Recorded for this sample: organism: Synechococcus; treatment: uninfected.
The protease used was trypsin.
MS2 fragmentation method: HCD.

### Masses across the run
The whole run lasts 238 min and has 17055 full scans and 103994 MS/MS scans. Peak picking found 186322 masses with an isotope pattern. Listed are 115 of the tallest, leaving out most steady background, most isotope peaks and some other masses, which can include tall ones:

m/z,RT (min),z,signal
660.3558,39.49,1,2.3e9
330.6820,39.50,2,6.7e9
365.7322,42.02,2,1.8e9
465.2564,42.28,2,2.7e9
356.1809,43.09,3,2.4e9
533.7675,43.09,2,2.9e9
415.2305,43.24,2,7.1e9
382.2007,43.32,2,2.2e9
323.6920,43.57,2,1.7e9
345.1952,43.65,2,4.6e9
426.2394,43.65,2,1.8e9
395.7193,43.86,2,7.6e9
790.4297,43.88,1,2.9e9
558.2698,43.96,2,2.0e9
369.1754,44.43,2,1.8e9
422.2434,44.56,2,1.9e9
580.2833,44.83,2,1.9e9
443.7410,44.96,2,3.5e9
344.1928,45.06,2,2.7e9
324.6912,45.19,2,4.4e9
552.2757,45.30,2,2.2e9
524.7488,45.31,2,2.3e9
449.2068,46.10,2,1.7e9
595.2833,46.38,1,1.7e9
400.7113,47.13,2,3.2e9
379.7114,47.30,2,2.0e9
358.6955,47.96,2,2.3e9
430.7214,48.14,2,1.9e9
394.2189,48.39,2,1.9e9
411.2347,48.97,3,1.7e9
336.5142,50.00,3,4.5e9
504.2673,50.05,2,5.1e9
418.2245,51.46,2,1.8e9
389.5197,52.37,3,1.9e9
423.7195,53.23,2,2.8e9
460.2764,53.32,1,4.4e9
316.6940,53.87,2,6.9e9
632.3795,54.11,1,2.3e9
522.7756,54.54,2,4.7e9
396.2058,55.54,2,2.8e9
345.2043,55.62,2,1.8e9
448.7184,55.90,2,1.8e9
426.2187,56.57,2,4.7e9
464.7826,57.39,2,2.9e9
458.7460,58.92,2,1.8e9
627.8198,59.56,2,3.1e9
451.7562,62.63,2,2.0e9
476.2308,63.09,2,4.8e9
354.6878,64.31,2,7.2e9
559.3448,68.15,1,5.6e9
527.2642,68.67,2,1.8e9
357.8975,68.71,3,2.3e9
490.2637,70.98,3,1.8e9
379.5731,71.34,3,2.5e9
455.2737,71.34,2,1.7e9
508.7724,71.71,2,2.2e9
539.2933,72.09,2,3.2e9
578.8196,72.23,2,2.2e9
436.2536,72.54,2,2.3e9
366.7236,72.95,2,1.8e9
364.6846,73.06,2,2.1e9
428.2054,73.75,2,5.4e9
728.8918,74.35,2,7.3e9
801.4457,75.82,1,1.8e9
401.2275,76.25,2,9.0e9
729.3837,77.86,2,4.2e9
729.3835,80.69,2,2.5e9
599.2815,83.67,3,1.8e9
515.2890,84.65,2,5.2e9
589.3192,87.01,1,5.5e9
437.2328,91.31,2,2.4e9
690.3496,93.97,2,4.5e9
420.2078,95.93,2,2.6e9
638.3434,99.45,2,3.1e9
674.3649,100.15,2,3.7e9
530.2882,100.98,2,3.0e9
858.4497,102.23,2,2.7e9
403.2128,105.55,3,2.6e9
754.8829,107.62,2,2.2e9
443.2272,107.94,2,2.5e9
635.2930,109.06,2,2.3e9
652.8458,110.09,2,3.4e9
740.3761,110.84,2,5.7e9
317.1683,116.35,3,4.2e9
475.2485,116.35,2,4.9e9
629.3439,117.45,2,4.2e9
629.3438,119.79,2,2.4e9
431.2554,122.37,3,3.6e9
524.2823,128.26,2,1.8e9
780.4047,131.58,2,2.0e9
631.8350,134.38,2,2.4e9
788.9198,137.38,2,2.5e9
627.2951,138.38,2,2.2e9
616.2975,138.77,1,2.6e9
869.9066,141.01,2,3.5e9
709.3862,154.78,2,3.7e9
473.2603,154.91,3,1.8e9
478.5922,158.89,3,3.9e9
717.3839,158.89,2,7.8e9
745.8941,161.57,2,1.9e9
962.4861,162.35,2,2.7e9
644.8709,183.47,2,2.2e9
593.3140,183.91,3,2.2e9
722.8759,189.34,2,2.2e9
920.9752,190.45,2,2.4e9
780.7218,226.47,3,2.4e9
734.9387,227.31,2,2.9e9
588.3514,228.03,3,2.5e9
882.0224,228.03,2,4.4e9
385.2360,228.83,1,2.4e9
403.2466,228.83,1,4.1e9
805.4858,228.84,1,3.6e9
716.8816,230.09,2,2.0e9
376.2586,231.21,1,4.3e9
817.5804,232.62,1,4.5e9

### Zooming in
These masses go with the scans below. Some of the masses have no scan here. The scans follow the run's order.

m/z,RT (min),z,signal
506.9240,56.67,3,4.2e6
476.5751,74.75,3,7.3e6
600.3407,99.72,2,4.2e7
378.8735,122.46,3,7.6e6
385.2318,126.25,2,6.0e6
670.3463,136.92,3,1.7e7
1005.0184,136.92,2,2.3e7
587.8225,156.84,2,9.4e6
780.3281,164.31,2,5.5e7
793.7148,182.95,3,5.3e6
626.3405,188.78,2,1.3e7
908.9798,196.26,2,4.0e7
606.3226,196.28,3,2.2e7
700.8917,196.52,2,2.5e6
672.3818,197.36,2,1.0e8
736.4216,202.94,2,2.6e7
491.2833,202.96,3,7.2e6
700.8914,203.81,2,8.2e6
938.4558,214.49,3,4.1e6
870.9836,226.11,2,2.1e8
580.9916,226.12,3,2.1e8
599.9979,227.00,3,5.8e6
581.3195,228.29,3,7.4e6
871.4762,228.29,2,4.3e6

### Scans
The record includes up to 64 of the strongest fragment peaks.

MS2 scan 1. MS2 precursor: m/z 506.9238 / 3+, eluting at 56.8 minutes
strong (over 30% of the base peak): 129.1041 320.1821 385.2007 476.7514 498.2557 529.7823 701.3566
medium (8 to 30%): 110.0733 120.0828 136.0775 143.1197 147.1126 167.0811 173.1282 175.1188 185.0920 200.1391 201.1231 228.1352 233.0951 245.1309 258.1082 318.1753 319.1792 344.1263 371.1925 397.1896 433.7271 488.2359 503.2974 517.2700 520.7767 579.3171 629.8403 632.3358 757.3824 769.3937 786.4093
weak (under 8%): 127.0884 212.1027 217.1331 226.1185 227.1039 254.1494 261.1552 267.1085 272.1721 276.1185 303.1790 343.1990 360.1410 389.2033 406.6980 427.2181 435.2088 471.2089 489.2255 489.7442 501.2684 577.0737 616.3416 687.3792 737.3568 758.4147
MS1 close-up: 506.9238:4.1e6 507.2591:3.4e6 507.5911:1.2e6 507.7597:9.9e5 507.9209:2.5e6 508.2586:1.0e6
Peak annotations: 175.1188 [y1 +R], 303.1790 [y2 +Q], 701.3566 [y6], 501.2684 [y9²⁺ +TAK], 529.7823 [y10²⁺ +G], 579.3171 [y11²⁺ +V], 629.8403 [y12²⁺ +T], 520.7767 [y10-H2O²⁺], 344.1263 [b3-H2O], 233.0951 [a2]
Best candidate: EMTVGTAKPTAEQR
How sure: 99%
Close rivals: none found
Probably co-isolated: GAQAAVAEAAR (2+, m/z 507.77): 517.2700 [y5], 616.3416 [y6], 687.3792 [y7], 758.4147 [y8]

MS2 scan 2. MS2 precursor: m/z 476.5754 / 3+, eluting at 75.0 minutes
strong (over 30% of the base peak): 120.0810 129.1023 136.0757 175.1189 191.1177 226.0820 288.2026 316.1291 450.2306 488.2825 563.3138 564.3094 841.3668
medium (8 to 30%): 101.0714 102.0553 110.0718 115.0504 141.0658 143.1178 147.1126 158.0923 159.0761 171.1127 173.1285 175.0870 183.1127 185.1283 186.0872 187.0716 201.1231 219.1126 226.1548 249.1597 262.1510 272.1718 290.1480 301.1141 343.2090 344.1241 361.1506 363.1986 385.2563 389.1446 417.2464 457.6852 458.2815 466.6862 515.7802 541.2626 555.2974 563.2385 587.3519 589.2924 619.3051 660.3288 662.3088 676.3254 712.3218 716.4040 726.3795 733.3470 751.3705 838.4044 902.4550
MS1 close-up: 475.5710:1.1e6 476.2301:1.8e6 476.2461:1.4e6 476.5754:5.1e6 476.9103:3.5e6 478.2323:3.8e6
Peak annotations: 175.1189 [y1 +R], 288.2026 [y2 +L], 417.2464 [y3 +E], 488.2825 [y4 +A], 587.3519 [y5 +V], 902.4550 [y8 +GEE], 515.7802 [y9²⁺ +K], 564.3094 [y10²⁺ +P], 115.0504 [b2 +GG], 186.0872 [b3 +A], 301.1141 [b4 +D], 712.3218 [b8], 841.3668 [b9 +E], 555.2974 [y10-H2O²⁺], 158.0923 [a3], 541.2626 [int(PKGEE)], 102.0553 [Imm-E]
Best candidate: GGADPKGEEVAELR
How sure: 99%
Close rivals: none found
Probably co-isolated: AFAVEGDSR (2+, m/z 476.23): 219.1126 [b2], 262.1510 [y2], 290.1480 [b3], 563.2385 [y5], 662.3088 [y6], 733.3470 [y7]

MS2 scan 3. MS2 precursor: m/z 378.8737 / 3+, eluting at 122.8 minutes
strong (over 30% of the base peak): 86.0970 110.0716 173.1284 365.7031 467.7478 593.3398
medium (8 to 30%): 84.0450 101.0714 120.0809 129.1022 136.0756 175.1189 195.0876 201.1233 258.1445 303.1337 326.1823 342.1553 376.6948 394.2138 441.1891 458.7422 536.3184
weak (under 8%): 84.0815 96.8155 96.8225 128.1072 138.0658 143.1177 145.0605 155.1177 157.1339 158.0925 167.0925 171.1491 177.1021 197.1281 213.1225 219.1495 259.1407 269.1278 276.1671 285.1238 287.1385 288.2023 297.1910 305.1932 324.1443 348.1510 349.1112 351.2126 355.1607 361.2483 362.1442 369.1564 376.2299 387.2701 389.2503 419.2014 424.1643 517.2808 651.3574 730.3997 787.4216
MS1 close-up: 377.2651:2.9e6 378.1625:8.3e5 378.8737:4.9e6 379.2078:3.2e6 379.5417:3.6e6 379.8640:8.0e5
Peak annotations: 175.1189 [y1 +R], 276.1671 [y2 +T], 389.2503 [y3 +L], 536.3184 [y4 +F], 593.3398 [y5 +G], 730.3997 [y6 +H], 365.7031 [y6²⁺], 787.4216 [y7 +G], 394.2138 [y7²⁺], 467.7478 [y8²⁺ +F], 517.2808 [y9²⁺ +V], 201.1233 [b2 +TV], 158.0925 [y1-NH3], 259.1407 [y2-NH3], 458.7422 [y8-H2O²⁺], 173.1284 [a2], 167.0925 [int(GH-CO)], 195.0876 [int(GH)], 342.1553 [int(FGH)], 86.0970 [Imm-L/I], 110.0716 [Imm-H], 120.0809 [Imm-F]
Best candidate: TVFGHGFLTR
How sure: 99%
Close rivals: none found

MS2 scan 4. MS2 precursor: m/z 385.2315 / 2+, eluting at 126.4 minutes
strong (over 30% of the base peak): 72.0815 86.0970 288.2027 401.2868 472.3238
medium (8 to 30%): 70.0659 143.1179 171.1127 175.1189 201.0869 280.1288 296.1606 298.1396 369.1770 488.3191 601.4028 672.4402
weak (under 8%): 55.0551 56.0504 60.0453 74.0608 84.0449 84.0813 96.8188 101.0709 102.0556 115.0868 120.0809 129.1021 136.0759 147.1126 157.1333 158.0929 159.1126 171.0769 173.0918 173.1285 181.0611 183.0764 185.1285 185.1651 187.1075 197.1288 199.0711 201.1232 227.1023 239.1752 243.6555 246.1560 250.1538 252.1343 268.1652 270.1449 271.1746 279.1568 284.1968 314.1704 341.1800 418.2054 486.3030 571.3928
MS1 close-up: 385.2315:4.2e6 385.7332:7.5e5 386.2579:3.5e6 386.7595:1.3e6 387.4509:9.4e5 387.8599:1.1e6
Peak annotations: 175.1189 [y1 +R], 288.2027 [y2 +L], 401.2868 [y3 +L], 472.3238 [y4 +A], 571.3928 [y5 +V], 199.0711 [b2 +(pyro)-QS], 298.1396 [b3 +V], 369.1770 [b4 +A], 158.0929 [y1-NH3], 271.1746 [y2-NH3], 181.0611 [b2-H2O], 280.1288 [b3-H2O], 84.0449 [a1], 171.0769 [a2], 270.1449 [a3], 341.1800 [a4], 143.1179 [int(VA-CO)], 157.1333 [int(AL-CO)], 159.1126 [int(SV-CO)], 171.1127 [int(VA)], 185.1285 [int(AL)], 187.1075 [int(SV)], 284.1968 [int(VAL)], 60.0453 [Imm-S], 72.0815 [Imm-V], 86.0970 [Imm-L/I], 101.0709 [Imm-Q]
Best candidate: (pyro)-QSVALLR
How sure: 99%
Close rivals: none found

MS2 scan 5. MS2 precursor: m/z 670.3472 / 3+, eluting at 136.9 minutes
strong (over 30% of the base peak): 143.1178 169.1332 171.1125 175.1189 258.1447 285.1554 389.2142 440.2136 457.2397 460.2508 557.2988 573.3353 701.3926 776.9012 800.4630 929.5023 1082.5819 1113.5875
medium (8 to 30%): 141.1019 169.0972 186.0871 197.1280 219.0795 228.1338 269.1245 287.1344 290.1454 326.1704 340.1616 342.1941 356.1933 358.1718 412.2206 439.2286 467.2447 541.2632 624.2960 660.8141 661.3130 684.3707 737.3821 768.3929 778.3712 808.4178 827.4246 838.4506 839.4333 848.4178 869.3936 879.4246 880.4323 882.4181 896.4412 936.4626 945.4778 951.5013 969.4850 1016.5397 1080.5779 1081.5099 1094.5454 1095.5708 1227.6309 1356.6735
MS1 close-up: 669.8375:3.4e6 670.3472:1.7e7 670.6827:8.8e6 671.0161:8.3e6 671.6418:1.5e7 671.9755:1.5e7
Peak annotations: 175.1189 [y1 +R], 290.1454 [y2 +D], 389.2142 [y3 +V], 460.2508 [y4 +A], 573.3353 [y5 +L], 701.3926 [y6 +Q], 800.4630 [y7 +V], 929.5023 [y8 +E], 1016.5397 [y9 +S], 1113.5875 [y10 +P], 557.2988 [y10²⁺], 1227.6309 [y11 +N], 1356.6735 [y12 +E], 776.9012 [y14²⁺ +PV], 827.4246 [y15²⁺ +T], 171.1125 [b2 +AV], 285.1554 [b3 +N], 356.1933 [b4 +A], 457.2397 [b5 +T], 896.4412 [b9], 684.3707 [y6-NH3], 342.1941 [y6-H2O²⁺], 1095.5708 [y10-H2O], 768.3929 [y14-NH3²⁺], 439.2286 [b5-H2O], 440.2136 [b5-NH3], 879.4246 [b9-NH3], 143.1178 [a2], 169.1332 [int(PV-CO)], 186.0871 [int(NA)], 197.1280 [int(PV)], 228.1338 [int(VQ)], 269.1245 [int(NAT-H2O)], 287.1344 [int(NAT)], 326.1704 [int(PVE)], 541.2632 [int(PSEVQ)], 624.2960 [int(PVENPS)], 880.4323 [b9-NH3 isotope]
Best candidate: AVNATPVENPSEVQLAVDR
How sure: 99%
Close rivals: none found

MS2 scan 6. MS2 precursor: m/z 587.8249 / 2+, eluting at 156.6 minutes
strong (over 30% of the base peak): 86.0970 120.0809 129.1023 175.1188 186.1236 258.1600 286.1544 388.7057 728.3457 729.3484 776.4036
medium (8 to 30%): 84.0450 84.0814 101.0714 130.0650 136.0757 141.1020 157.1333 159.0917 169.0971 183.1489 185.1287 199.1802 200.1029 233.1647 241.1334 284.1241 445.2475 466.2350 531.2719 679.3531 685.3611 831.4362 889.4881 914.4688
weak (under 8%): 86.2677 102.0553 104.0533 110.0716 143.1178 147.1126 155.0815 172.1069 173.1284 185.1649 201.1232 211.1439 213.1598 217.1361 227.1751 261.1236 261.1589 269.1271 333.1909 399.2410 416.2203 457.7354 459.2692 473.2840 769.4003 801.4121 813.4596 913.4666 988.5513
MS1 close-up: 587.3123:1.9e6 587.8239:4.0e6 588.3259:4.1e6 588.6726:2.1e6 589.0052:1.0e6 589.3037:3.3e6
Peak annotations: 175.1188 [y1 +R], 459.2692 [y5], 679.3531 [y7 +GY], 776.4036 [y8 +P], 388.7057 [y8²⁺], 889.4881 [y9 +L], 445.2475 [y9²⁺], 988.5513 [y10 +V], 286.1544 [b2 +WV], 399.2410 [b3 +L], 769.4003 [b7-H2O], 258.1600 [a2], 155.0815 [int(PG)], 183.1489 [int(LP-CO)], 185.1649 [int(VL-CO)], 211.1439 [int(LP)], 213.1598 [int(VL)], 86.0970 [Imm-L/I], 136.0757 [Imm-Y], 159.0917 [Imm-W]
Best candidate: WVLPGYAAAAR
How sure: 90%
Close rivals: none found

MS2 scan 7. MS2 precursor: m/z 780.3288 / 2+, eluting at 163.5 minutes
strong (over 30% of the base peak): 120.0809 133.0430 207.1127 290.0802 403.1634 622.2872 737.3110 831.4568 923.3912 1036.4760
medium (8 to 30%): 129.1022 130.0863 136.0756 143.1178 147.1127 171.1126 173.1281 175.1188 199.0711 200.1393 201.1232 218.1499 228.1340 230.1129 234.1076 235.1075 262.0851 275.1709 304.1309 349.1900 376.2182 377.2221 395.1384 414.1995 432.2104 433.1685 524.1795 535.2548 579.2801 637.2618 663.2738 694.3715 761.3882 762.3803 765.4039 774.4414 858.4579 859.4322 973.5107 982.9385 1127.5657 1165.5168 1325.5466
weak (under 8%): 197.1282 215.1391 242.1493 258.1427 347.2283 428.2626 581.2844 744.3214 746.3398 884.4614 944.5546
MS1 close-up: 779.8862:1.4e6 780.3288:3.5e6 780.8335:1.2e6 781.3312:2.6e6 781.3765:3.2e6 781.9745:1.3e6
Peak annotations: 147.1127 [y1 +K], 218.1499 [y2 +A], 349.1900 [y3 +M], 535.2548 [y5 +GE], 622.2872 [y6 +S], 737.3110 [y7 +D], 923.3912 [y8 +W], 1036.4760 [y9 +L], 1165.5168 [y10 +E], 1325.5466 [y11 +C(cam)], 663.2738 [y11²⁺], 235.1075 [b2 +SF], 395.1384 [b3 +C(cam)], 524.1795 [b4 +E], 637.2618 [b5 +L], 129.1022 [y1-H2O], 130.0863 [y1-NH3], 200.1393 [y2-H2O], 201.1232 [y2-NH3], 207.1127 [a2], 262.0851 [int(C(cam)E-CO)], 290.0802 [int(C(cam)E)], 403.1634 [int(C(cam)EL)], 120.0809 [Imm-F], 133.0430 [Imm-C(cam)]
Best candidate: SFC(cam)ELWDSGEMAK
How sure: 99%
Close rivals: none found

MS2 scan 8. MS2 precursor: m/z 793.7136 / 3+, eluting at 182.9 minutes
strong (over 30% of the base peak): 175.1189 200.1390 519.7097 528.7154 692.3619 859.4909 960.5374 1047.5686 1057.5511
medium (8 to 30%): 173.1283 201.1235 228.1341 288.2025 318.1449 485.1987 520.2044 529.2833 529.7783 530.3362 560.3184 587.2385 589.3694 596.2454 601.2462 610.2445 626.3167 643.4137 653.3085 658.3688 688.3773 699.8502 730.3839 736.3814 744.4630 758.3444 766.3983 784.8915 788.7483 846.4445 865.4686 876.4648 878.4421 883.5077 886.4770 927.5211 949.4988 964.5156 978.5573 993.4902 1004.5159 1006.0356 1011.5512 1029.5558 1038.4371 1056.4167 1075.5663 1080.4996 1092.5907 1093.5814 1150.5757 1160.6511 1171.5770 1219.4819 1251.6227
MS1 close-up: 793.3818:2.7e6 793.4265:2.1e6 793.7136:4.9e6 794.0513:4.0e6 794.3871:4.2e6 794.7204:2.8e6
Peak annotations: 175.1189 [y1 +R], 288.2025 [y2 +L], 643.4137 [y5 +IEL], 744.4630 [y6 +T], 859.4909 [y7 +D], 960.5374 [y8 +T], 1047.5686 [y9 +S], 1160.6511 [y10 +L], 485.1987 [b8²⁺], 1056.4167 [b9 +S], 528.7154 [b9²⁺], 1219.4819 [b10 +Y], 610.2445 [b10²⁺], 1029.5558 [y9-H2O], 519.7097 [b9-H2O²⁺], 520.2044 [b9-NH3²⁺], 601.2462 [b10-H2O²⁺]
Best candidate: M(ox)PQVHC(cam)AESYLSTDTIELLR
How sure: 99%
Close rivals: none found
Probably co-isolated: TSFTGEDM(ox)LTTVLR (2+, m/z 793.89): 589.3694 [y5], 964.5156 [y8], 1150.5757 [y10], 1251.6227 [y11]

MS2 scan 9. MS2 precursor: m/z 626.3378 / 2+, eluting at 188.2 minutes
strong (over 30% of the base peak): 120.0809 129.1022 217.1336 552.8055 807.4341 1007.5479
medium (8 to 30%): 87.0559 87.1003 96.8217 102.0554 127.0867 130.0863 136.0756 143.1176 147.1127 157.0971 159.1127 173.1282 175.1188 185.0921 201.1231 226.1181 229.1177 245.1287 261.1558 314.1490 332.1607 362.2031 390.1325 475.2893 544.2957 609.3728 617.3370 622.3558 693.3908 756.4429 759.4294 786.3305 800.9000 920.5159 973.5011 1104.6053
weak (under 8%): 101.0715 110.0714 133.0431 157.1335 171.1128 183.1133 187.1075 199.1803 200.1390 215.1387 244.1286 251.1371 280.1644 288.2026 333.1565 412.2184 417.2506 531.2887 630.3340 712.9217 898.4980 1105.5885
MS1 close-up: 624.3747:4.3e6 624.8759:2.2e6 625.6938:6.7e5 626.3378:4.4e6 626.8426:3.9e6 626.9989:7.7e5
Peak annotations: 147.1127 [y1 +K], 261.1558 [y2 +N], 362.2031 [y3 +T], 475.2893 [y4 +L], 622.3558 [y5 +F], 693.3908 [y6 +A], 807.4341 [y7 +N], 920.5159 [y8 +I], 1007.5479 [y9 +S], 1104.6053 [y10 +P], 552.8055 [y10²⁺], 245.1287 [b2 +FP], 332.1607 [b3 +S], 129.1022 [y1-H2O], 130.0863 [y1-NH3], 244.1286 [y2-NH3], 544.2957 [y10-NH3²⁺], 314.1490 [b3-H2O], 217.1336 [a2], 617.3370 [precursor-H2O²⁺], 157.0971 [int(PS-CO)], 173.1282 [int(SI-CO)], 183.1133 [int(SI-H2O)], 185.0921 [int(PS)], 201.1231 [int(SI)], 215.1387 [int(LT)], 333.1565 [int(NAF)], 412.2184 [int(PSIN)], 87.0559 [Imm-N], 120.0809 [Imm-F]
Best candidate: FPSINAFLTNK
How sure: 99%
Close rivals: none found

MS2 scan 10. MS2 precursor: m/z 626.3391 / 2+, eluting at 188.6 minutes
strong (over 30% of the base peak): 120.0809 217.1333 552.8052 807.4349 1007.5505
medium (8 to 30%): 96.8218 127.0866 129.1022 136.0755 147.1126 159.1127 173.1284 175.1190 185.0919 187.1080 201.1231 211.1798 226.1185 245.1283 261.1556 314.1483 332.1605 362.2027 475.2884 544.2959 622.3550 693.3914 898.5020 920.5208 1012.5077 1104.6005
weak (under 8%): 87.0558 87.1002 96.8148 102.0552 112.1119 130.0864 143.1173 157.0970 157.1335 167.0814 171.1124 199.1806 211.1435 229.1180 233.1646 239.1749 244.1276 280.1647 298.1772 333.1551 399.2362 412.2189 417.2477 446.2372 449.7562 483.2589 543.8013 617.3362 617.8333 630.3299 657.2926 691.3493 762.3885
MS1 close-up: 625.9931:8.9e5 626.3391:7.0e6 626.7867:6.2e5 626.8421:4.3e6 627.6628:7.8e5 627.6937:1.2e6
Same precursor as scan 9 and at about the same time. Shared peaks include scan 9's y4, y5, y6, y7, y8, y9, y10 and y10²⁺.
Peak annotations: 147.1126 [y1 +K], 261.1556 [y2 +N], 362.2027 [y3 +T], 475.2884 [y4 +L], 622.3550 [y5 +F], 693.3914 [y6 +A], 807.4349 [y7 +N], 920.5208 [y8 +I], 1007.5505 [y9 +S], 1104.6005 [y10 +P], 552.8052 [y10²⁺], 245.1283 [b2 +FP], 332.1605 [b3 +S], 630.3299 [b6 +INA], 129.1022 [y1-H2O], 130.0864 [y1-NH3], 244.1276 [y2-NH3], 543.8013 [y10-H2O²⁺], 544.2959 [y10-NH3²⁺], 314.1483 [b3-H2O], 217.1333 [a2], 617.3362 [precursor-H2O²⁺], 157.0970 [int(PS-CO)], 167.0814 [int(PS-H2O)], 173.1284 [int(SI-CO)], 185.0919 [int(PS)], 201.1231 [int(SI)], 280.1647 [int(PSI-H2O)], 298.1772 [int(PSI)], 333.1551 [int(NAF)], 412.2189 [int(PSIN)], 446.2372 [int(INAF)], 483.2589 [int(PSINA)], 87.0558 [Imm-N], 120.0809 [Imm-F], 617.8333 [precursor-H2O²⁺ isotope]
Best candidate: FPSINAFLTNK
How sure: 99%
Close rivals: none found

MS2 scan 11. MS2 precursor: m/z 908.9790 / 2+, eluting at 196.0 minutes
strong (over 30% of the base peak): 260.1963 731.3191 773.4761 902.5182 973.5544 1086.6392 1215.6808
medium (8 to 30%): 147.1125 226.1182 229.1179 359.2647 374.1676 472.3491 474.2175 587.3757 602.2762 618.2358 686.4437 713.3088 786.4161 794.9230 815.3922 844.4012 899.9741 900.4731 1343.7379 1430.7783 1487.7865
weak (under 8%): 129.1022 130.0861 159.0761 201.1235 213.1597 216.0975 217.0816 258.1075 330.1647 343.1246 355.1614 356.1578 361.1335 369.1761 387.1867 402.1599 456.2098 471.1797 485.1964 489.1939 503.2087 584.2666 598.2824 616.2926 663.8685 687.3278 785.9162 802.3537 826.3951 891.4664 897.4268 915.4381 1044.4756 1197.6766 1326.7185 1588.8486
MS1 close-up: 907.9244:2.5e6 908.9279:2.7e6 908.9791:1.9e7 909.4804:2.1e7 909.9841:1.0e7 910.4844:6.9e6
Peak annotations: 147.1125 [y1 +K], 260.1963 [y2 +I], 359.2647 [y3 +V], 472.3491 [y4 +L], 587.3757 [y5 +D], 686.4437 [y6 +V], 773.4761 [y7 +S], 902.5182 [y8 +E], 973.5544 [y9 +A], 1086.6392 [y10 +L], 1215.6808 [y11 +E], 1343.7379 [y12 +Q], 1430.7783 [y13 +S], 1487.7865 [y14 +G], 1588.8486 [y15 +T], 794.9230 [y15²⁺], 229.1179 [b2 +ID], 330.1647 [b3 +T], 387.1867 [b4 +G], 474.2175 [b5 +S], 602.2762 [b6 +Q], 731.3191 [b7 +E], 844.4012 [b8 +L], 915.4381 [b9 +A], 1044.4756 [b10 +E], 129.1022 [y1-H2O], 130.0861 [y1-NH3], 1197.6766 [y11-H2O], 1326.7185 [y12-NH3], 785.9162 [y15-H2O²⁺], 786.4161 [y15-NH3²⁺], 369.1761 [b4-H2O], 456.2098 [b5-H2O], 584.2666 [b6-H2O], 713.3088 [b7-H2O], 826.3951 [b8-H2O], 897.4268 [b9-H2O], 201.1235 [a2], 899.9741 [precursor-H2O²⁺], 900.4731 [precursor-NH3²⁺], 159.0761 [int(TG)], 213.1597 [int(LV)], 216.0975 [int(SQ)], 217.0816 [int(DT)], 258.1075 [int(QE)], 361.1335 [int(DTGS)], 374.1676 [int(TGSQ)], 402.1599 [int(GSQE)]
Best candidate: IDTGSQELAESVDLVIK
How sure: 99%
Close rivals: none found

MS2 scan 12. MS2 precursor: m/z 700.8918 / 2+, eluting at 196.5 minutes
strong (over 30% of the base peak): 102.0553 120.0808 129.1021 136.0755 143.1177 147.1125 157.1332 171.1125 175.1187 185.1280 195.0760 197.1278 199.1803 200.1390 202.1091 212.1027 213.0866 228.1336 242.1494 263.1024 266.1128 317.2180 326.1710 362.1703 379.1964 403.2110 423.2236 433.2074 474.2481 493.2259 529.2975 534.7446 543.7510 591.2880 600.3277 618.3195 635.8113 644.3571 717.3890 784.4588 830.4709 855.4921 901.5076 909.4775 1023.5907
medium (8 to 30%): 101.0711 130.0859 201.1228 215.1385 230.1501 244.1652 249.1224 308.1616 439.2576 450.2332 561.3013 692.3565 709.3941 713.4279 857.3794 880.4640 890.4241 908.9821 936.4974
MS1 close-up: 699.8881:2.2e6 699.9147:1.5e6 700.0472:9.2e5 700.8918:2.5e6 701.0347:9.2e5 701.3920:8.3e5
Peak annotations: 147.1125 [y1 +K], 529.2975 [y4 +PD(cam)L], 784.4588 [y7 +ALA], 855.4921 [y8 +A], 263.1024 [b2 +FD], 362.1703 [b3 +V], 433.2074 [b4 +A], 129.1021 [y1-H2O], 130.0859 [y1-NH3], 120.0808 [Imm-F]
Best candidate: FDVAIAALAPD(cam)LK
How sure: 35%
Close rivals: something else (65%)

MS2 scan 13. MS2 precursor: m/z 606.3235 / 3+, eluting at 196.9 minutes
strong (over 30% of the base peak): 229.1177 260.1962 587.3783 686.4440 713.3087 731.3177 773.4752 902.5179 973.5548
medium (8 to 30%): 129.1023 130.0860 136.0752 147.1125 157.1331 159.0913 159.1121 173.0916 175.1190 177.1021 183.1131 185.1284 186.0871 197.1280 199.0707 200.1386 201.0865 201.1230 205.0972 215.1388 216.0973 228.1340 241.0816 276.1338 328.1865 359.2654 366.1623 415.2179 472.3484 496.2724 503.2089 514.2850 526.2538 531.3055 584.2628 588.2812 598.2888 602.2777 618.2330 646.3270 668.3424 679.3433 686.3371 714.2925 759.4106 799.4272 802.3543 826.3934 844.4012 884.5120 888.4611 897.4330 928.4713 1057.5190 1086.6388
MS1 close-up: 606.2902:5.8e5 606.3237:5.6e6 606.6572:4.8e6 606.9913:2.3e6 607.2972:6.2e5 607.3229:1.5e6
The same neutral mass as scan 11, in a different charge state. Shared peaks include scan 11's y3, y4, y5, y6, y7, y8, y9 and y10.
Peak annotations: 147.1125 [y1 +K], 260.1962 [y2 +I], 359.2654 [y3 +V], 472.3484 [y4 +L], 587.3783 [y5 +D], 686.4440 [y6 +V], 773.4752 [y7 +S], 902.5179 [y8 +E], 973.5548 [y9 +A], 1086.6388 [y10 +L], 229.1177 [b2 +ID], 602.2777 [b6], 731.3177 [b7 +E], 844.4012 [b8 +L], 129.1023 [y1-H2O], 130.0860 [y1-NH3], 884.5120 [y8-H2O], 584.2628 [b6-H2O], 713.3087 [b7-H2O], 714.2925 [b7-NH3], 826.3934 [b8-H2O], 897.4330 [b9-H2O], 201.1230 [a2], 157.1331 [int(LA-CO)], 173.0916 [int(AE-CO)], 185.1284 [int(LA)], 201.0865 [int(AE)], 216.0973 [int(SQ)], 328.1865 [int(VDL)], 415.2179 [int(SVDL)]
Best candidate: IDTGSQELAESVDLVIK
How sure: 99%
Close rivals: none found
Probably co-isolated: RVDDISLEEIDWLGR (3+, m/z 605.98): 175.1190 [y1], 531.3055 [y4], 646.3270 [y5], 759.4106 [y6], 799.4272 [b7], 888.4611 [y7], 928.4713 [b8], 1057.5190 [b9]

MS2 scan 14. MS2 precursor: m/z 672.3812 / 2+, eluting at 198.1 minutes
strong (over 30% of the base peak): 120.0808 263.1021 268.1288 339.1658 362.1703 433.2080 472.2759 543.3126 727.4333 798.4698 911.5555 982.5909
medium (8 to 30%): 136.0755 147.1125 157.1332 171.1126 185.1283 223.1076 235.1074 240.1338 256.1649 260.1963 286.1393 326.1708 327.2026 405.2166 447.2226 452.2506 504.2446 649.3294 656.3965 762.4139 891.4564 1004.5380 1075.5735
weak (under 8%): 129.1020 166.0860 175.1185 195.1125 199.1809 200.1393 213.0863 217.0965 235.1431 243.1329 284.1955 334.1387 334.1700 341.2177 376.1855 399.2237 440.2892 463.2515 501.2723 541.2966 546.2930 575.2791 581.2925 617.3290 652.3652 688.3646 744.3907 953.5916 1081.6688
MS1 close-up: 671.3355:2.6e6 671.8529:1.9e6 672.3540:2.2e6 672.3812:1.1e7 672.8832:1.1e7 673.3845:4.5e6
Peak annotations: 147.1125 [y1 +K], 260.1963 [y2 +L], 472.2759 [y4 +PD], 543.3126 [y5 +A], 656.3965 [y6 +L], 727.4333 [y7 +A], 798.4698 [y8 +A], 911.5555 [y9 +I], 982.5909 [y10 +A], 1081.6688 [y11 +V], 263.1021 [b2 +FD], 362.1703 [b3 +V], 433.2080 [b4 +A], 546.2930 [b5 +I], 617.3290 [b6 +A], 688.3646 [b7 +A], 129.1020 [y1-H2O], 235.1074 [a2], 157.1332 [int(AI-CO)], 171.1126 [int(VA)], 185.1283 [int(AI)], 213.0863 [int(PD)], 256.1649 [int(AIA)], 284.1955 [int(VAI)], 286.1393 [int(DVA)], 326.1708 [int(PDL)], 327.2026 [int(AIAA)], 399.2237 [int(DVAI)], 120.0808 [Imm-F]
Best candidate: FDVAIAALAPDLK
How sure: 99%
Close rivals: none found

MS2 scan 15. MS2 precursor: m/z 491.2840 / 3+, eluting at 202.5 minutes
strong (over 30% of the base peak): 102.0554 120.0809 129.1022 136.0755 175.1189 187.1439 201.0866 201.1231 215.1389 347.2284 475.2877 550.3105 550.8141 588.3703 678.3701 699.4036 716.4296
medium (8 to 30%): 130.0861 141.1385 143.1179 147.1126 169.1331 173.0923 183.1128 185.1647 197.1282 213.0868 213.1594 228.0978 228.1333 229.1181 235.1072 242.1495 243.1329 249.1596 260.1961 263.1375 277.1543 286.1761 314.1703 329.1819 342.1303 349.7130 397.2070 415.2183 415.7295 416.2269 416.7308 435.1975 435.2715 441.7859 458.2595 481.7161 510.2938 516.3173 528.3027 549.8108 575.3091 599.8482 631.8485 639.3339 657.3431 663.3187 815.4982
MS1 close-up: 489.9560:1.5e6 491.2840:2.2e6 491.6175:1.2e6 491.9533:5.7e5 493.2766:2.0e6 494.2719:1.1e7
Peak annotations: 147.1126 [y1 +K], 260.1961 [y2 +L], 347.2284 [y3 +S], 475.2877 [y4 +Q], 588.3703 [y5 +L], 716.4296 [y6 +Q], 815.4982 [y7 +V], 215.1389 [b2 +TL], 286.1761 [b3 +A], 415.2183 [b4 +E], 528.3027 [b5 +L], 657.3431 [b6 +E], 129.1022 [y1-H2O], 130.0861 [y1-NH3], 458.2595 [y4-NH3], 699.4036 [y6-NH3], 349.7130 [y6-H2O²⁺], 197.1282 [b2-H2O], 397.2070 [b4-H2O], 510.2938 [b5-H2O], 639.3339 [b6-H2O], 187.1439 [a2], 173.0923 [int(AE-CO)], 183.1128 [int(SL-H2O)], 201.0866 [int(AE)], 201.1231 [int(SL)], 228.1333 [int(VQ)], 229.1181 [int(EV)], 242.1495 [int(QL)], 243.1329 [int(EL)], 314.1703 [int(LAE)], 329.1819 [int(LQS)], 102.0554 [Imm-E]
Best candidate: TLAELEVQLQSLK
How sure: 99%
Close rivals: none found

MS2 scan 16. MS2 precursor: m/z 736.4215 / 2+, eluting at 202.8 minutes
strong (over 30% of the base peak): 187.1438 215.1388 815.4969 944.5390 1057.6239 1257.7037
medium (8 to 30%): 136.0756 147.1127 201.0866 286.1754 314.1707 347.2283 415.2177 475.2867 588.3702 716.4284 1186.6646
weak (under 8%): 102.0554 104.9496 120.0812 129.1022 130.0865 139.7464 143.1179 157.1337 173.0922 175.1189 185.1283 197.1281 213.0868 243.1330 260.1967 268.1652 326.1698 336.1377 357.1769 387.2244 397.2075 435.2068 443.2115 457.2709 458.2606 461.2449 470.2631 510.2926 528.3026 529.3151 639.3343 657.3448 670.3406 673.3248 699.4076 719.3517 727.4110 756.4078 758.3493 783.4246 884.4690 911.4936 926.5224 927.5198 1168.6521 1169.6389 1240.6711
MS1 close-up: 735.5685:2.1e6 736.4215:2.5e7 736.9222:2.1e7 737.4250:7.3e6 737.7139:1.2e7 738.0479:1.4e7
The same neutral mass as scan 15, at another charge and at about the same time. Shared peaks include scan 15's b6, y1, y2, y3, y4, y5, y6 and y7.
Peak annotations: 147.1127 [y1 +K], 260.1967 [y2 +L], 347.2283 [y3 +S], 475.2867 [y4 +Q], 588.3702 [y5 +L], 716.4284 [y6 +Q], 815.4969 [y7 +V], 944.5390 [y8 +E], 1057.6239 [y9 +L], 529.3151 [y9²⁺], 1186.6646 [y10 +E], 1257.7037 [y11 +A], 215.1388 [b2 +TL], 286.1754 [b3 +A], 415.2177 [b4 +E], 528.3026 [b5 +L], 657.3448 [b6 +E], 756.4078 [b7 +V], 884.4690 [b8 +Q], 129.1022 [y1-H2O], 130.0865 [y1-NH3], 457.2709 [y4-H2O], 458.2606 [y4-NH3], 699.4076 [y6-NH3], 926.5224 [y8-H2O], 927.5198 [y8-NH3], 1168.6521 [y10-H2O], 1169.6389 [y10-NH3], 1240.6711 [y11-NH3], 197.1281 [b2-H2O], 268.1652 [b3-H2O], 397.2075 [b4-H2O], 510.2926 [b5-H2O], 639.3343 [b6-H2O], 187.1438 [a2], 387.2244 [a4], 727.4110 [precursor-H2O²⁺], 157.1337 [int(LA-CO)], 173.0922 [int(AE-CO)], 185.1283 [int(LA)], 201.0866 [int(AE)], 243.1330 [int(EL)], 314.1707 [int(LAE)], 357.1769 [int(EVQ)], 443.2115 [int(AELE)], 470.2631 [int(LEVQ)], 102.0554 [Imm-E]
Best candidate: TLAELEVQLQSLK
How sure: 99%
Close rivals: none found

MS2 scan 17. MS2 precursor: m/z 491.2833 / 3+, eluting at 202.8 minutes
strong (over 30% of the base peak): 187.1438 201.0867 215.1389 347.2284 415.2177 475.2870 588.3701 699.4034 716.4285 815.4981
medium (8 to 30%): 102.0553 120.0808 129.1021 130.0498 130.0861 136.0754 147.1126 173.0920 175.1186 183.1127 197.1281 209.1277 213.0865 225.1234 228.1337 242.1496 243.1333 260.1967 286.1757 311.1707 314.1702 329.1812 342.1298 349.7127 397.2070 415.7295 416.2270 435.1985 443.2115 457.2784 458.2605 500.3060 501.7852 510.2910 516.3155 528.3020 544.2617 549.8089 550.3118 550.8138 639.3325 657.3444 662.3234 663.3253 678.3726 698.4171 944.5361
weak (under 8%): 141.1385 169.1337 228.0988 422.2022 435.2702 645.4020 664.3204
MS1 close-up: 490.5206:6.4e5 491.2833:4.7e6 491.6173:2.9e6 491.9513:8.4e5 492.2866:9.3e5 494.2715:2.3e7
The same neutral mass as scan 16, in a different charge state and at about the same time. Shared peaks include that scan's y1, y2, y3, y4, y5, y6, y7 and y8.
Peak annotations: 147.1126 [y1 +K], 260.1967 [y2 +L], 347.2284 [y3 +S], 475.2870 [y4 +Q], 588.3701 [y5 +L], 716.4285 [y6 +Q], 815.4981 [y7 +V], 944.5361 [y8 +E], 215.1389 [b2 +TL], 286.1757 [b3 +A], 415.2177 [b4 +E], 528.3020 [b5 +L], 657.3444 [b6 +E], 129.1021 [y1-H2O], 130.0861 [y1-NH3], 457.2784 [y4-H2O], 458.2605 [y4-NH3], 698.4171 [y6-H2O], 699.4034 [y6-NH3], 349.7127 [y6-H2O²⁺], 197.1281 [b2-H2O], 397.2070 [b4-H2O], 510.2910 [b5-H2O], 639.3325 [b6-H2O], 187.1438 [a2], 500.3060 [a5], 173.0920 [int(AE-CO)], 201.0867 [int(AE)], 225.1234 [int(EL-H2O)], 228.1337 [int(VQ)], 242.1496 [int(QL)], 243.1333 [int(EL)], 311.1707 [int(LQS-H2O)], 314.1702 [int(LAE)], 329.1812 [int(LQS)], 443.2115 [int(AELE)], 102.0553 [Imm-E]
Best candidate: TLAELEVQLQSLK
How sure: 99%
Close rivals: none found

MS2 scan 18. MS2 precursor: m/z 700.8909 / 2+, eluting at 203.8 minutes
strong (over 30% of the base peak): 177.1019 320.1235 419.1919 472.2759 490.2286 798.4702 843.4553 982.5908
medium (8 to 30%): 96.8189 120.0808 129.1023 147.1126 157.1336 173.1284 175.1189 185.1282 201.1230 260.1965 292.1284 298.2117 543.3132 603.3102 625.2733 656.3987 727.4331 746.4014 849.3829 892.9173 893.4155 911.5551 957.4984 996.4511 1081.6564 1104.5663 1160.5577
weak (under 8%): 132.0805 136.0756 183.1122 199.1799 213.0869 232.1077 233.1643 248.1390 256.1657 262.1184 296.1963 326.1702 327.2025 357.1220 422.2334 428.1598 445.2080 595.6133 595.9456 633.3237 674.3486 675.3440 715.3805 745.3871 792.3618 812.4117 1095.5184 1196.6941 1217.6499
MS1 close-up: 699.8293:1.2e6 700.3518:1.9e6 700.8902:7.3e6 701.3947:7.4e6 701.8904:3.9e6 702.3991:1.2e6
Relative to scan 14, this peptide measures about 57.02 Da heavier. Shared peaks include scan 14's y4, y5, y6, y7, y8, y9, y10 and y11. Shifted by that mass: scan 14's b2 to 320.1235, b3 to 419.1919, b4 to 490.2286, b5 to 603.3102, b6 to 674.3486.
Peak annotations: 147.1126 [y1 +K], 260.1965 [y2 +L], 472.2759 [y4 +PD], 543.3132 [y5 +A], 656.3987 [y6 +L], 727.4331 [y7 +A], 798.4702 [y8 +A], 911.5551 [y9 +I], 982.5908 [y10 +A], 1081.6564 [y11 +V], 1196.6941 [y12 +D], 320.1235 [b2 +(cam)-FD], 419.1919 [b3 +V], 490.2286 [b4 +A], 603.3102 [b5 +I], 674.3486 [b6 +A], 745.3871 [b7 +A], 129.1023 [y1-H2O], 177.1019 [a1], 292.1284 [a2], 157.1336 [int(AI-CO)], 185.1282 [int(AI)], 213.0869 [int(PD)], 256.1657 [int(AIA)], 326.1702 [int(PDL)], 327.2025 [int(AIAA)], 120.0808 [Imm-F]
Best candidate: (cam)-FDVAIAALAPDLK
How sure: 90%
Close rivals: none found

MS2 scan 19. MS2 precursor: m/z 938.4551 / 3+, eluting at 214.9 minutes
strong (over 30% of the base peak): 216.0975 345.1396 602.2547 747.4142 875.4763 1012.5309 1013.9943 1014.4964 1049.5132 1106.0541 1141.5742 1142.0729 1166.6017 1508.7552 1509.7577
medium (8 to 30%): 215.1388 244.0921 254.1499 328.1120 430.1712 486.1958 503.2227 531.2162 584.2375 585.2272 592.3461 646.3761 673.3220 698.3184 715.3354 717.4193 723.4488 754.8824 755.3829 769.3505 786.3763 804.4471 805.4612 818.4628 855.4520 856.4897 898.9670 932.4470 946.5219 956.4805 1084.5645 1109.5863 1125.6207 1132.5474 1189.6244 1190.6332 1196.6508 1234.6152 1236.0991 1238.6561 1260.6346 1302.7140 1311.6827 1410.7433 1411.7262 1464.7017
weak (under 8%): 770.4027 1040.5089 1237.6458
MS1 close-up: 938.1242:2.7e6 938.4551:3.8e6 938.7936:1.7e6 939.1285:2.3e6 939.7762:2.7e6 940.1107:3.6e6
Peak annotations: 747.4142 [y7], 875.4763 [y9 +GA], 1012.5309 [y10 +H], 1125.6207 [y11 +L], 1196.6508 [y12 +A], 1311.6827 [y13 +D], 1410.7433 [y14 +V], 770.4027 [y15²⁺ +E], 855.4520 [y17²⁺ +GL], 898.9670 [y18²⁺ +S], 956.4805 [y19²⁺ +D], 1013.9943 [y20²⁺ +D], 1049.5132 [y21²⁺ +A], 1106.0541 [y22²⁺ +L], 1141.5742 [y23²⁺ +A], 1234.6152 [y24²⁺ +W], 216.0975 [b2 +TN], 345.1396 [b3 +E], 531.2162 [b4 +W], 602.2547 [b5 +A], 715.3354 [b6 +L], 786.3763 [b7 +A], 1040.5089 [y21-H2O²⁺], 328.1120 [b3-NH3], 585.2272 [b5-NH3], 698.3184 [b6-NH3], 769.3505 [b7-NH3], 503.2227 [a4], 932.4470 [precursor-NH3³⁺], 244.0921 [int(NE)], 430.1712 [int(NEW)], 1014.4964 [y20²⁺ isotope], 1142.0729 [y23²⁺ isotope]
Best candidate: TNEWALADDSGLEVDALHGAPGLFSAR isolated at M+1
How sure: 99%
Close rivals: none found

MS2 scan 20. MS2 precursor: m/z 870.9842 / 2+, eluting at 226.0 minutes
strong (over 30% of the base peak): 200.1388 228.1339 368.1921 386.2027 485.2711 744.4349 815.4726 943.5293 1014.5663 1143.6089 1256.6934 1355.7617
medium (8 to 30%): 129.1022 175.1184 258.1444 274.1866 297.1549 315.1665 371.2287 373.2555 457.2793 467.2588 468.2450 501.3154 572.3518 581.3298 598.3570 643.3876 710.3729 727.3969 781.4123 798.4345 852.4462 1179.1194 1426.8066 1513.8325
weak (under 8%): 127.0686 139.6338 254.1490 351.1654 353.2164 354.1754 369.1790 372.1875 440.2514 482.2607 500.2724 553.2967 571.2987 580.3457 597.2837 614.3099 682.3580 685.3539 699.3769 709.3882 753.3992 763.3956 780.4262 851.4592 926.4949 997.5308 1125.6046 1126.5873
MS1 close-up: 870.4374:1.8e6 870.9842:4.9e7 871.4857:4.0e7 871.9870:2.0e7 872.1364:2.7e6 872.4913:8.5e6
Peak annotations: 175.1184 [y1 +R], 274.1866 [y2 +V], 373.2555 [y3 +V], 501.3154 [y4 +Q], 572.3518 [y5 +A], 643.3876 [y6 +A], 744.4349 [y7 +T], 815.4726 [y8 +A], 943.5293 [y10 +AG], 1014.5663 [y11 +A], 1143.6089 [y12 +E], 1256.6934 [y13 +L], 1355.7617 [y14 +V], 1426.8066 [y15 +A], 1513.8325 [y16 +S], 228.1339 [b2 +NL], 315.1665 [b3 +S], 386.2027 [b4 +A], 485.2711 [b5 +V], 598.3570 [b6 +L], 727.3969 [b7 +E], 798.4345 [b8 +A], 926.4949 [b10 +AG], 997.5308 [b11 +A], 1125.6046 [y12-H2O], 1126.5873 [y12-NH3], 297.1549 [b3-H2O], 368.1921 [b4-H2O], 369.1790 [b4-NH3], 467.2588 [b5-H2O], 468.2450 [b5-NH3], 580.3457 [b6-H2O], 581.3298 [b6-NH3], 709.3882 [b7-H2O], 710.3729 [b7-NH3], 780.4262 [b8-H2O], 781.4123 [b8-NH3], 851.4592 [b9-H2O], 852.4462 [b9-NH3], 200.1388 [a2], 457.2793 [a5], 258.1444 [int(SAV)], 371.2287 [int(LSAV)], 372.1875 [int(TAAQ)]
Best candidate: NLSAVLEAAGATAAQVVR
How sure: 99%
Close rivals: none found

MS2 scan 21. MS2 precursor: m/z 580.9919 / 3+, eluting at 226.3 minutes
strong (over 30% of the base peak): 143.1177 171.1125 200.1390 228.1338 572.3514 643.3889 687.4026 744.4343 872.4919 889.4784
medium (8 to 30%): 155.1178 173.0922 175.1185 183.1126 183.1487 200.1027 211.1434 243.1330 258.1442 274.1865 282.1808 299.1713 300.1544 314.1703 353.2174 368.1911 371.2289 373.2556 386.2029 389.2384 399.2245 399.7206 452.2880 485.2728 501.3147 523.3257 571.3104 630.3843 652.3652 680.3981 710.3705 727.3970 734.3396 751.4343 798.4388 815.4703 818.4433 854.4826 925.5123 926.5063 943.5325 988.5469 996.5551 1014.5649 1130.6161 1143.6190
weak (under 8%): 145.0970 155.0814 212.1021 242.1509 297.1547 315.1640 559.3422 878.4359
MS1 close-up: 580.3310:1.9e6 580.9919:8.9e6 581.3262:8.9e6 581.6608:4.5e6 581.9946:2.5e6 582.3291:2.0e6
Same neutral mass as scan 20, in a different charge state and at about the same time. The peaks in common include that scan's y4, y5, y6, y7, y8, y10, y11 and y12.
Peak annotations: 175.1185 [y1 +R], 274.1865 [y2 +V], 373.2556 [y3 +V], 501.3147 [y4 +Q], 572.3514 [y5 +A], 643.3889 [y6 +A], 744.4343 [y7 +T], 815.4703 [y8 +A], 872.4919 [y9 +G], 943.5325 [y10 +A], 1014.5649 [y11 +A], 1143.6190 [y12 +E], 228.1338 [b2 +NL], 315.1640 [b3 +S], 386.2029 [b4 +A], 485.2728 [b5 +V], 727.3970 [b7 +LE], 798.4388 [b8 +A], 399.7206 [y8-NH3²⁺], 854.4826 [y9-H2O], 925.5123 [y10-H2O], 996.5551 [y11-H2O], 297.1547 [b3-H2O], 368.1911 [b4-H2O], 710.3705 [b7-NH3], 200.1390 [a2], 143.1177 [int(AV-CO)], 145.0970 [int(AT-CO)], 155.0814 [int(AT-H2O)], 171.1125 [int(AV)], 173.0922 [int(AT)], 200.1027 [int(AQ)], 243.1330 [int(LE)], 258.1442 [int(SAV)], 299.1713 [int(AQV)], 314.1703 [int(LEA)], 371.2289 [int(LSAV)]
Best candidate: NLSAVLEAAGATAAQVVR
How sure: 99%
Close rivals: none found

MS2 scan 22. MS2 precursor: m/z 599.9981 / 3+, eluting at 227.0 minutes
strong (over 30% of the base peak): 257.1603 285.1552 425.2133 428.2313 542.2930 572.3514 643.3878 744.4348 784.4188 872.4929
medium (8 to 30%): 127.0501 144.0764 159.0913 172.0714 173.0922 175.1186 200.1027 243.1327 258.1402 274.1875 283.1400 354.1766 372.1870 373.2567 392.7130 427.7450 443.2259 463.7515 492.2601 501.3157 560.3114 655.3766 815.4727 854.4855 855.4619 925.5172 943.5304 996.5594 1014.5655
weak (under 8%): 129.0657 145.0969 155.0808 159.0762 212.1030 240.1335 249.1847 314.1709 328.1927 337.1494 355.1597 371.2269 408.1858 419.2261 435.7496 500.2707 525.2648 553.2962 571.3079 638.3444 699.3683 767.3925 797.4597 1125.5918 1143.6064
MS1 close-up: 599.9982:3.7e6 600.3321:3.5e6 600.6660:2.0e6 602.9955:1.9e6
Relative to scan 21, this peptide measures about 57.02 Da heavier. Recurring here: scan 21's y5, y6, y7, y8, y9, y10, y11 and y12. Shifted by that mass: that scan's b2 to 285.1552, b3 to 372.1870, b4 to 443.2259, b5 to 542.2930, b7 to 784.4188.
Peak annotations: 175.1186 [y1 +R], 274.1875 [y2 +V], 373.2567 [y3 +V], 501.3157 [y4 +Q], 572.3514 [y5 +A], 643.3878 [y6 +A], 744.4348 [y7 +T], 815.4727 [y8 +A], 872.4929 [y9 +G], 943.5304 [y10 +A], 1014.5655 [y11 +A], 1143.6064 [y12 +E], 172.0714 [b1 +(cam)-N], 285.1552 [b2 +L], 372.1870 [b3 +S], 443.2259 [b4 +A], 542.2930 [b5 +V], 655.3766 [b6 +L], 784.4188 [b7 +E], 855.4619 [b8 +A], 797.4597 [y8-H2O], 854.4855 [y9-H2O], 427.7450 [y9-H2O²⁺], 925.5172 [y10-H2O], 463.7515 [y10-NH3²⁺], 996.5594 [y11-H2O], 1125.5918 [y12-H2O], 354.1766 [b3-H2O], 355.1597 [b3-NH3], 425.2133 [b4-H2O], 525.2648 [b5-NH3], 638.3444 [b6-NH3], 767.3925 [b7-NH3], 144.0764 [a1], 257.1603 [a2], 129.0657 [int(AG)], 145.0969 [int(AT-CO)], 155.0808 [int(AT-H2O)], 159.0762 [int(SA)], 173.0922 [int(AT)], 200.1027 [int(AQ)], 243.1327 [int(LE)], 314.1709 [int(LEA)], 371.2269 [int(LSAV)]
Best candidate: (cam)-NLSAVLEAAGATAAQVVR
How sure: 60%
Close rivals: something else (40%)

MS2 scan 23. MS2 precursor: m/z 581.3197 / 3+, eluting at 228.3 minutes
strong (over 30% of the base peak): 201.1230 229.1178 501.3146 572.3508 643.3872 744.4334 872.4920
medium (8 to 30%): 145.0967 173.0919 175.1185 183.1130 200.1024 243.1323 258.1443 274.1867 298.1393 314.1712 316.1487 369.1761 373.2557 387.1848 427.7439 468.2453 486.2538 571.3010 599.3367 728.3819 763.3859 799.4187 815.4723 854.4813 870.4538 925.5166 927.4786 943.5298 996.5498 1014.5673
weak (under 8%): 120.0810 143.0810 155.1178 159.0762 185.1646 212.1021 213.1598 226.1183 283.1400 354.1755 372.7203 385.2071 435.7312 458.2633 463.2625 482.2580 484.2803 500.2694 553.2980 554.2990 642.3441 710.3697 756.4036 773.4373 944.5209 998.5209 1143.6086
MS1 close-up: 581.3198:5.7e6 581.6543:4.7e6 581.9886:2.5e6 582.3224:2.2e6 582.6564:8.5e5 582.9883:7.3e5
Relative to scan 21, this peptide measures about 0.98 Da heavier. Recurring here: scan 21's y5, y6, y7, y8, y9, y10, y11 and y12. Shifted by that mass: that scan's b2 to 229.1178, b3 to 316.1487, b4 to 387.1848, b5 to 486.2538, b7 to 728.3819.
Peak annotations: 175.1185 [y1 +R], 274.1867 [y2 +V], 373.2557 [y3 +V], 501.3146 [y4 +Q], 572.3508 [y5 +A], 643.3872 [y6 +A], 744.4334 [y7 +T], 372.7203 [y7²⁺], 815.4723 [y8 +A], 872.4920 [y9 +G], 943.5298 [y10 +A], 1014.5673 [y11 +A], 1143.6086 [y12 +E], 229.1178 [b2 +N(deam)L], 316.1487 [b3 +S], 387.1848 [b4 +A], 486.2538 [b5 +V], 599.3367 [b6 +L], 728.3819 [b7 +E], 799.4187 [b8 +A], 870.4538 [b9 +A], 927.4786 [b10 +G], 998.5209 [b11 +A], 854.4813 [y9-H2O], 427.7439 [y9-H2O²⁺], 925.5166 [y10-H2O], 463.2625 [y10-H2O²⁺], 996.5498 [y11-H2O], 298.1393 [b3-H2O], 369.1761 [b4-H2O], 468.2453 [b5-H2O], 710.3697 [b7-H2O], 201.1230 [a2], 458.2633 [a5], 143.0810 [int(AA)], 145.0967 [int(AT-CO)], 159.0762 [int(SA)], 173.0919 [int(AT)], 185.1646 [int(VL-CO)], 200.1024 [int(AQ)], 213.1598 [int(VL)], 243.1323 [int(LE)], 258.1443 [int(SAV)], 314.1712 [int(LEA)], 385.2071 [int(LEAA)]
Best candidate: N(deam)LSAVLEAAGATAAQVVR
How sure: 99%
Close rivals: none found

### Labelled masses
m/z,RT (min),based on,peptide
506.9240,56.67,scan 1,EMTVGTAKPTAEQR
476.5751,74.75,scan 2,GGADPKGEEVAELR
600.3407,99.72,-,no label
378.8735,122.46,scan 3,TVFGHGFLTR
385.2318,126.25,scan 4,(pyro)-QSVALLR
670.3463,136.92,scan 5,AVNATPVENPSEVQLAVDR
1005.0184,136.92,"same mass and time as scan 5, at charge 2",AVNATPVENPSEVQLAVDR
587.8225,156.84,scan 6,WVLPGYAAAAR
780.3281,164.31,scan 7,SFC(cam)ELWDSGEMAK
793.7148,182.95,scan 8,M(ox)PQVHC(cam)AESYLSTDTIELLR
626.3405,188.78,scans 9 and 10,FPSINAFLTNK
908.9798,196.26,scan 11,IDTGSQELAESVDLVIK
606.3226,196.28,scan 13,IDTGSQELAESVDLVIK
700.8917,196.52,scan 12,FDVAIAALAPD(cam)LK (only a guess)
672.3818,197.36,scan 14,FDVAIAALAPDLK
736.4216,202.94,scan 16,TLAELEVQLQSLK
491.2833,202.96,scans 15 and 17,TLAELEVQLQSLK
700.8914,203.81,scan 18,(cam)-FDVAIAALAPDLK
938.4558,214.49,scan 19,TNEWALADDSGLEVDALHGAPGLFSAR isolated at M+1
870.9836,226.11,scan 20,NLSAVLEAAGATAAQVVR
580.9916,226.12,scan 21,NLSAVLEAAGATAAQVVR
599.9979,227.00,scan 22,(cam)-NLSAVLEAAGATAAQVVR (uncertain)
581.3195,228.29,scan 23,N(deam)LSAVLEAAGATAAQVVR
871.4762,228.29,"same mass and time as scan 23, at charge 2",N(deam)LSAVLEAAGATAAQVVR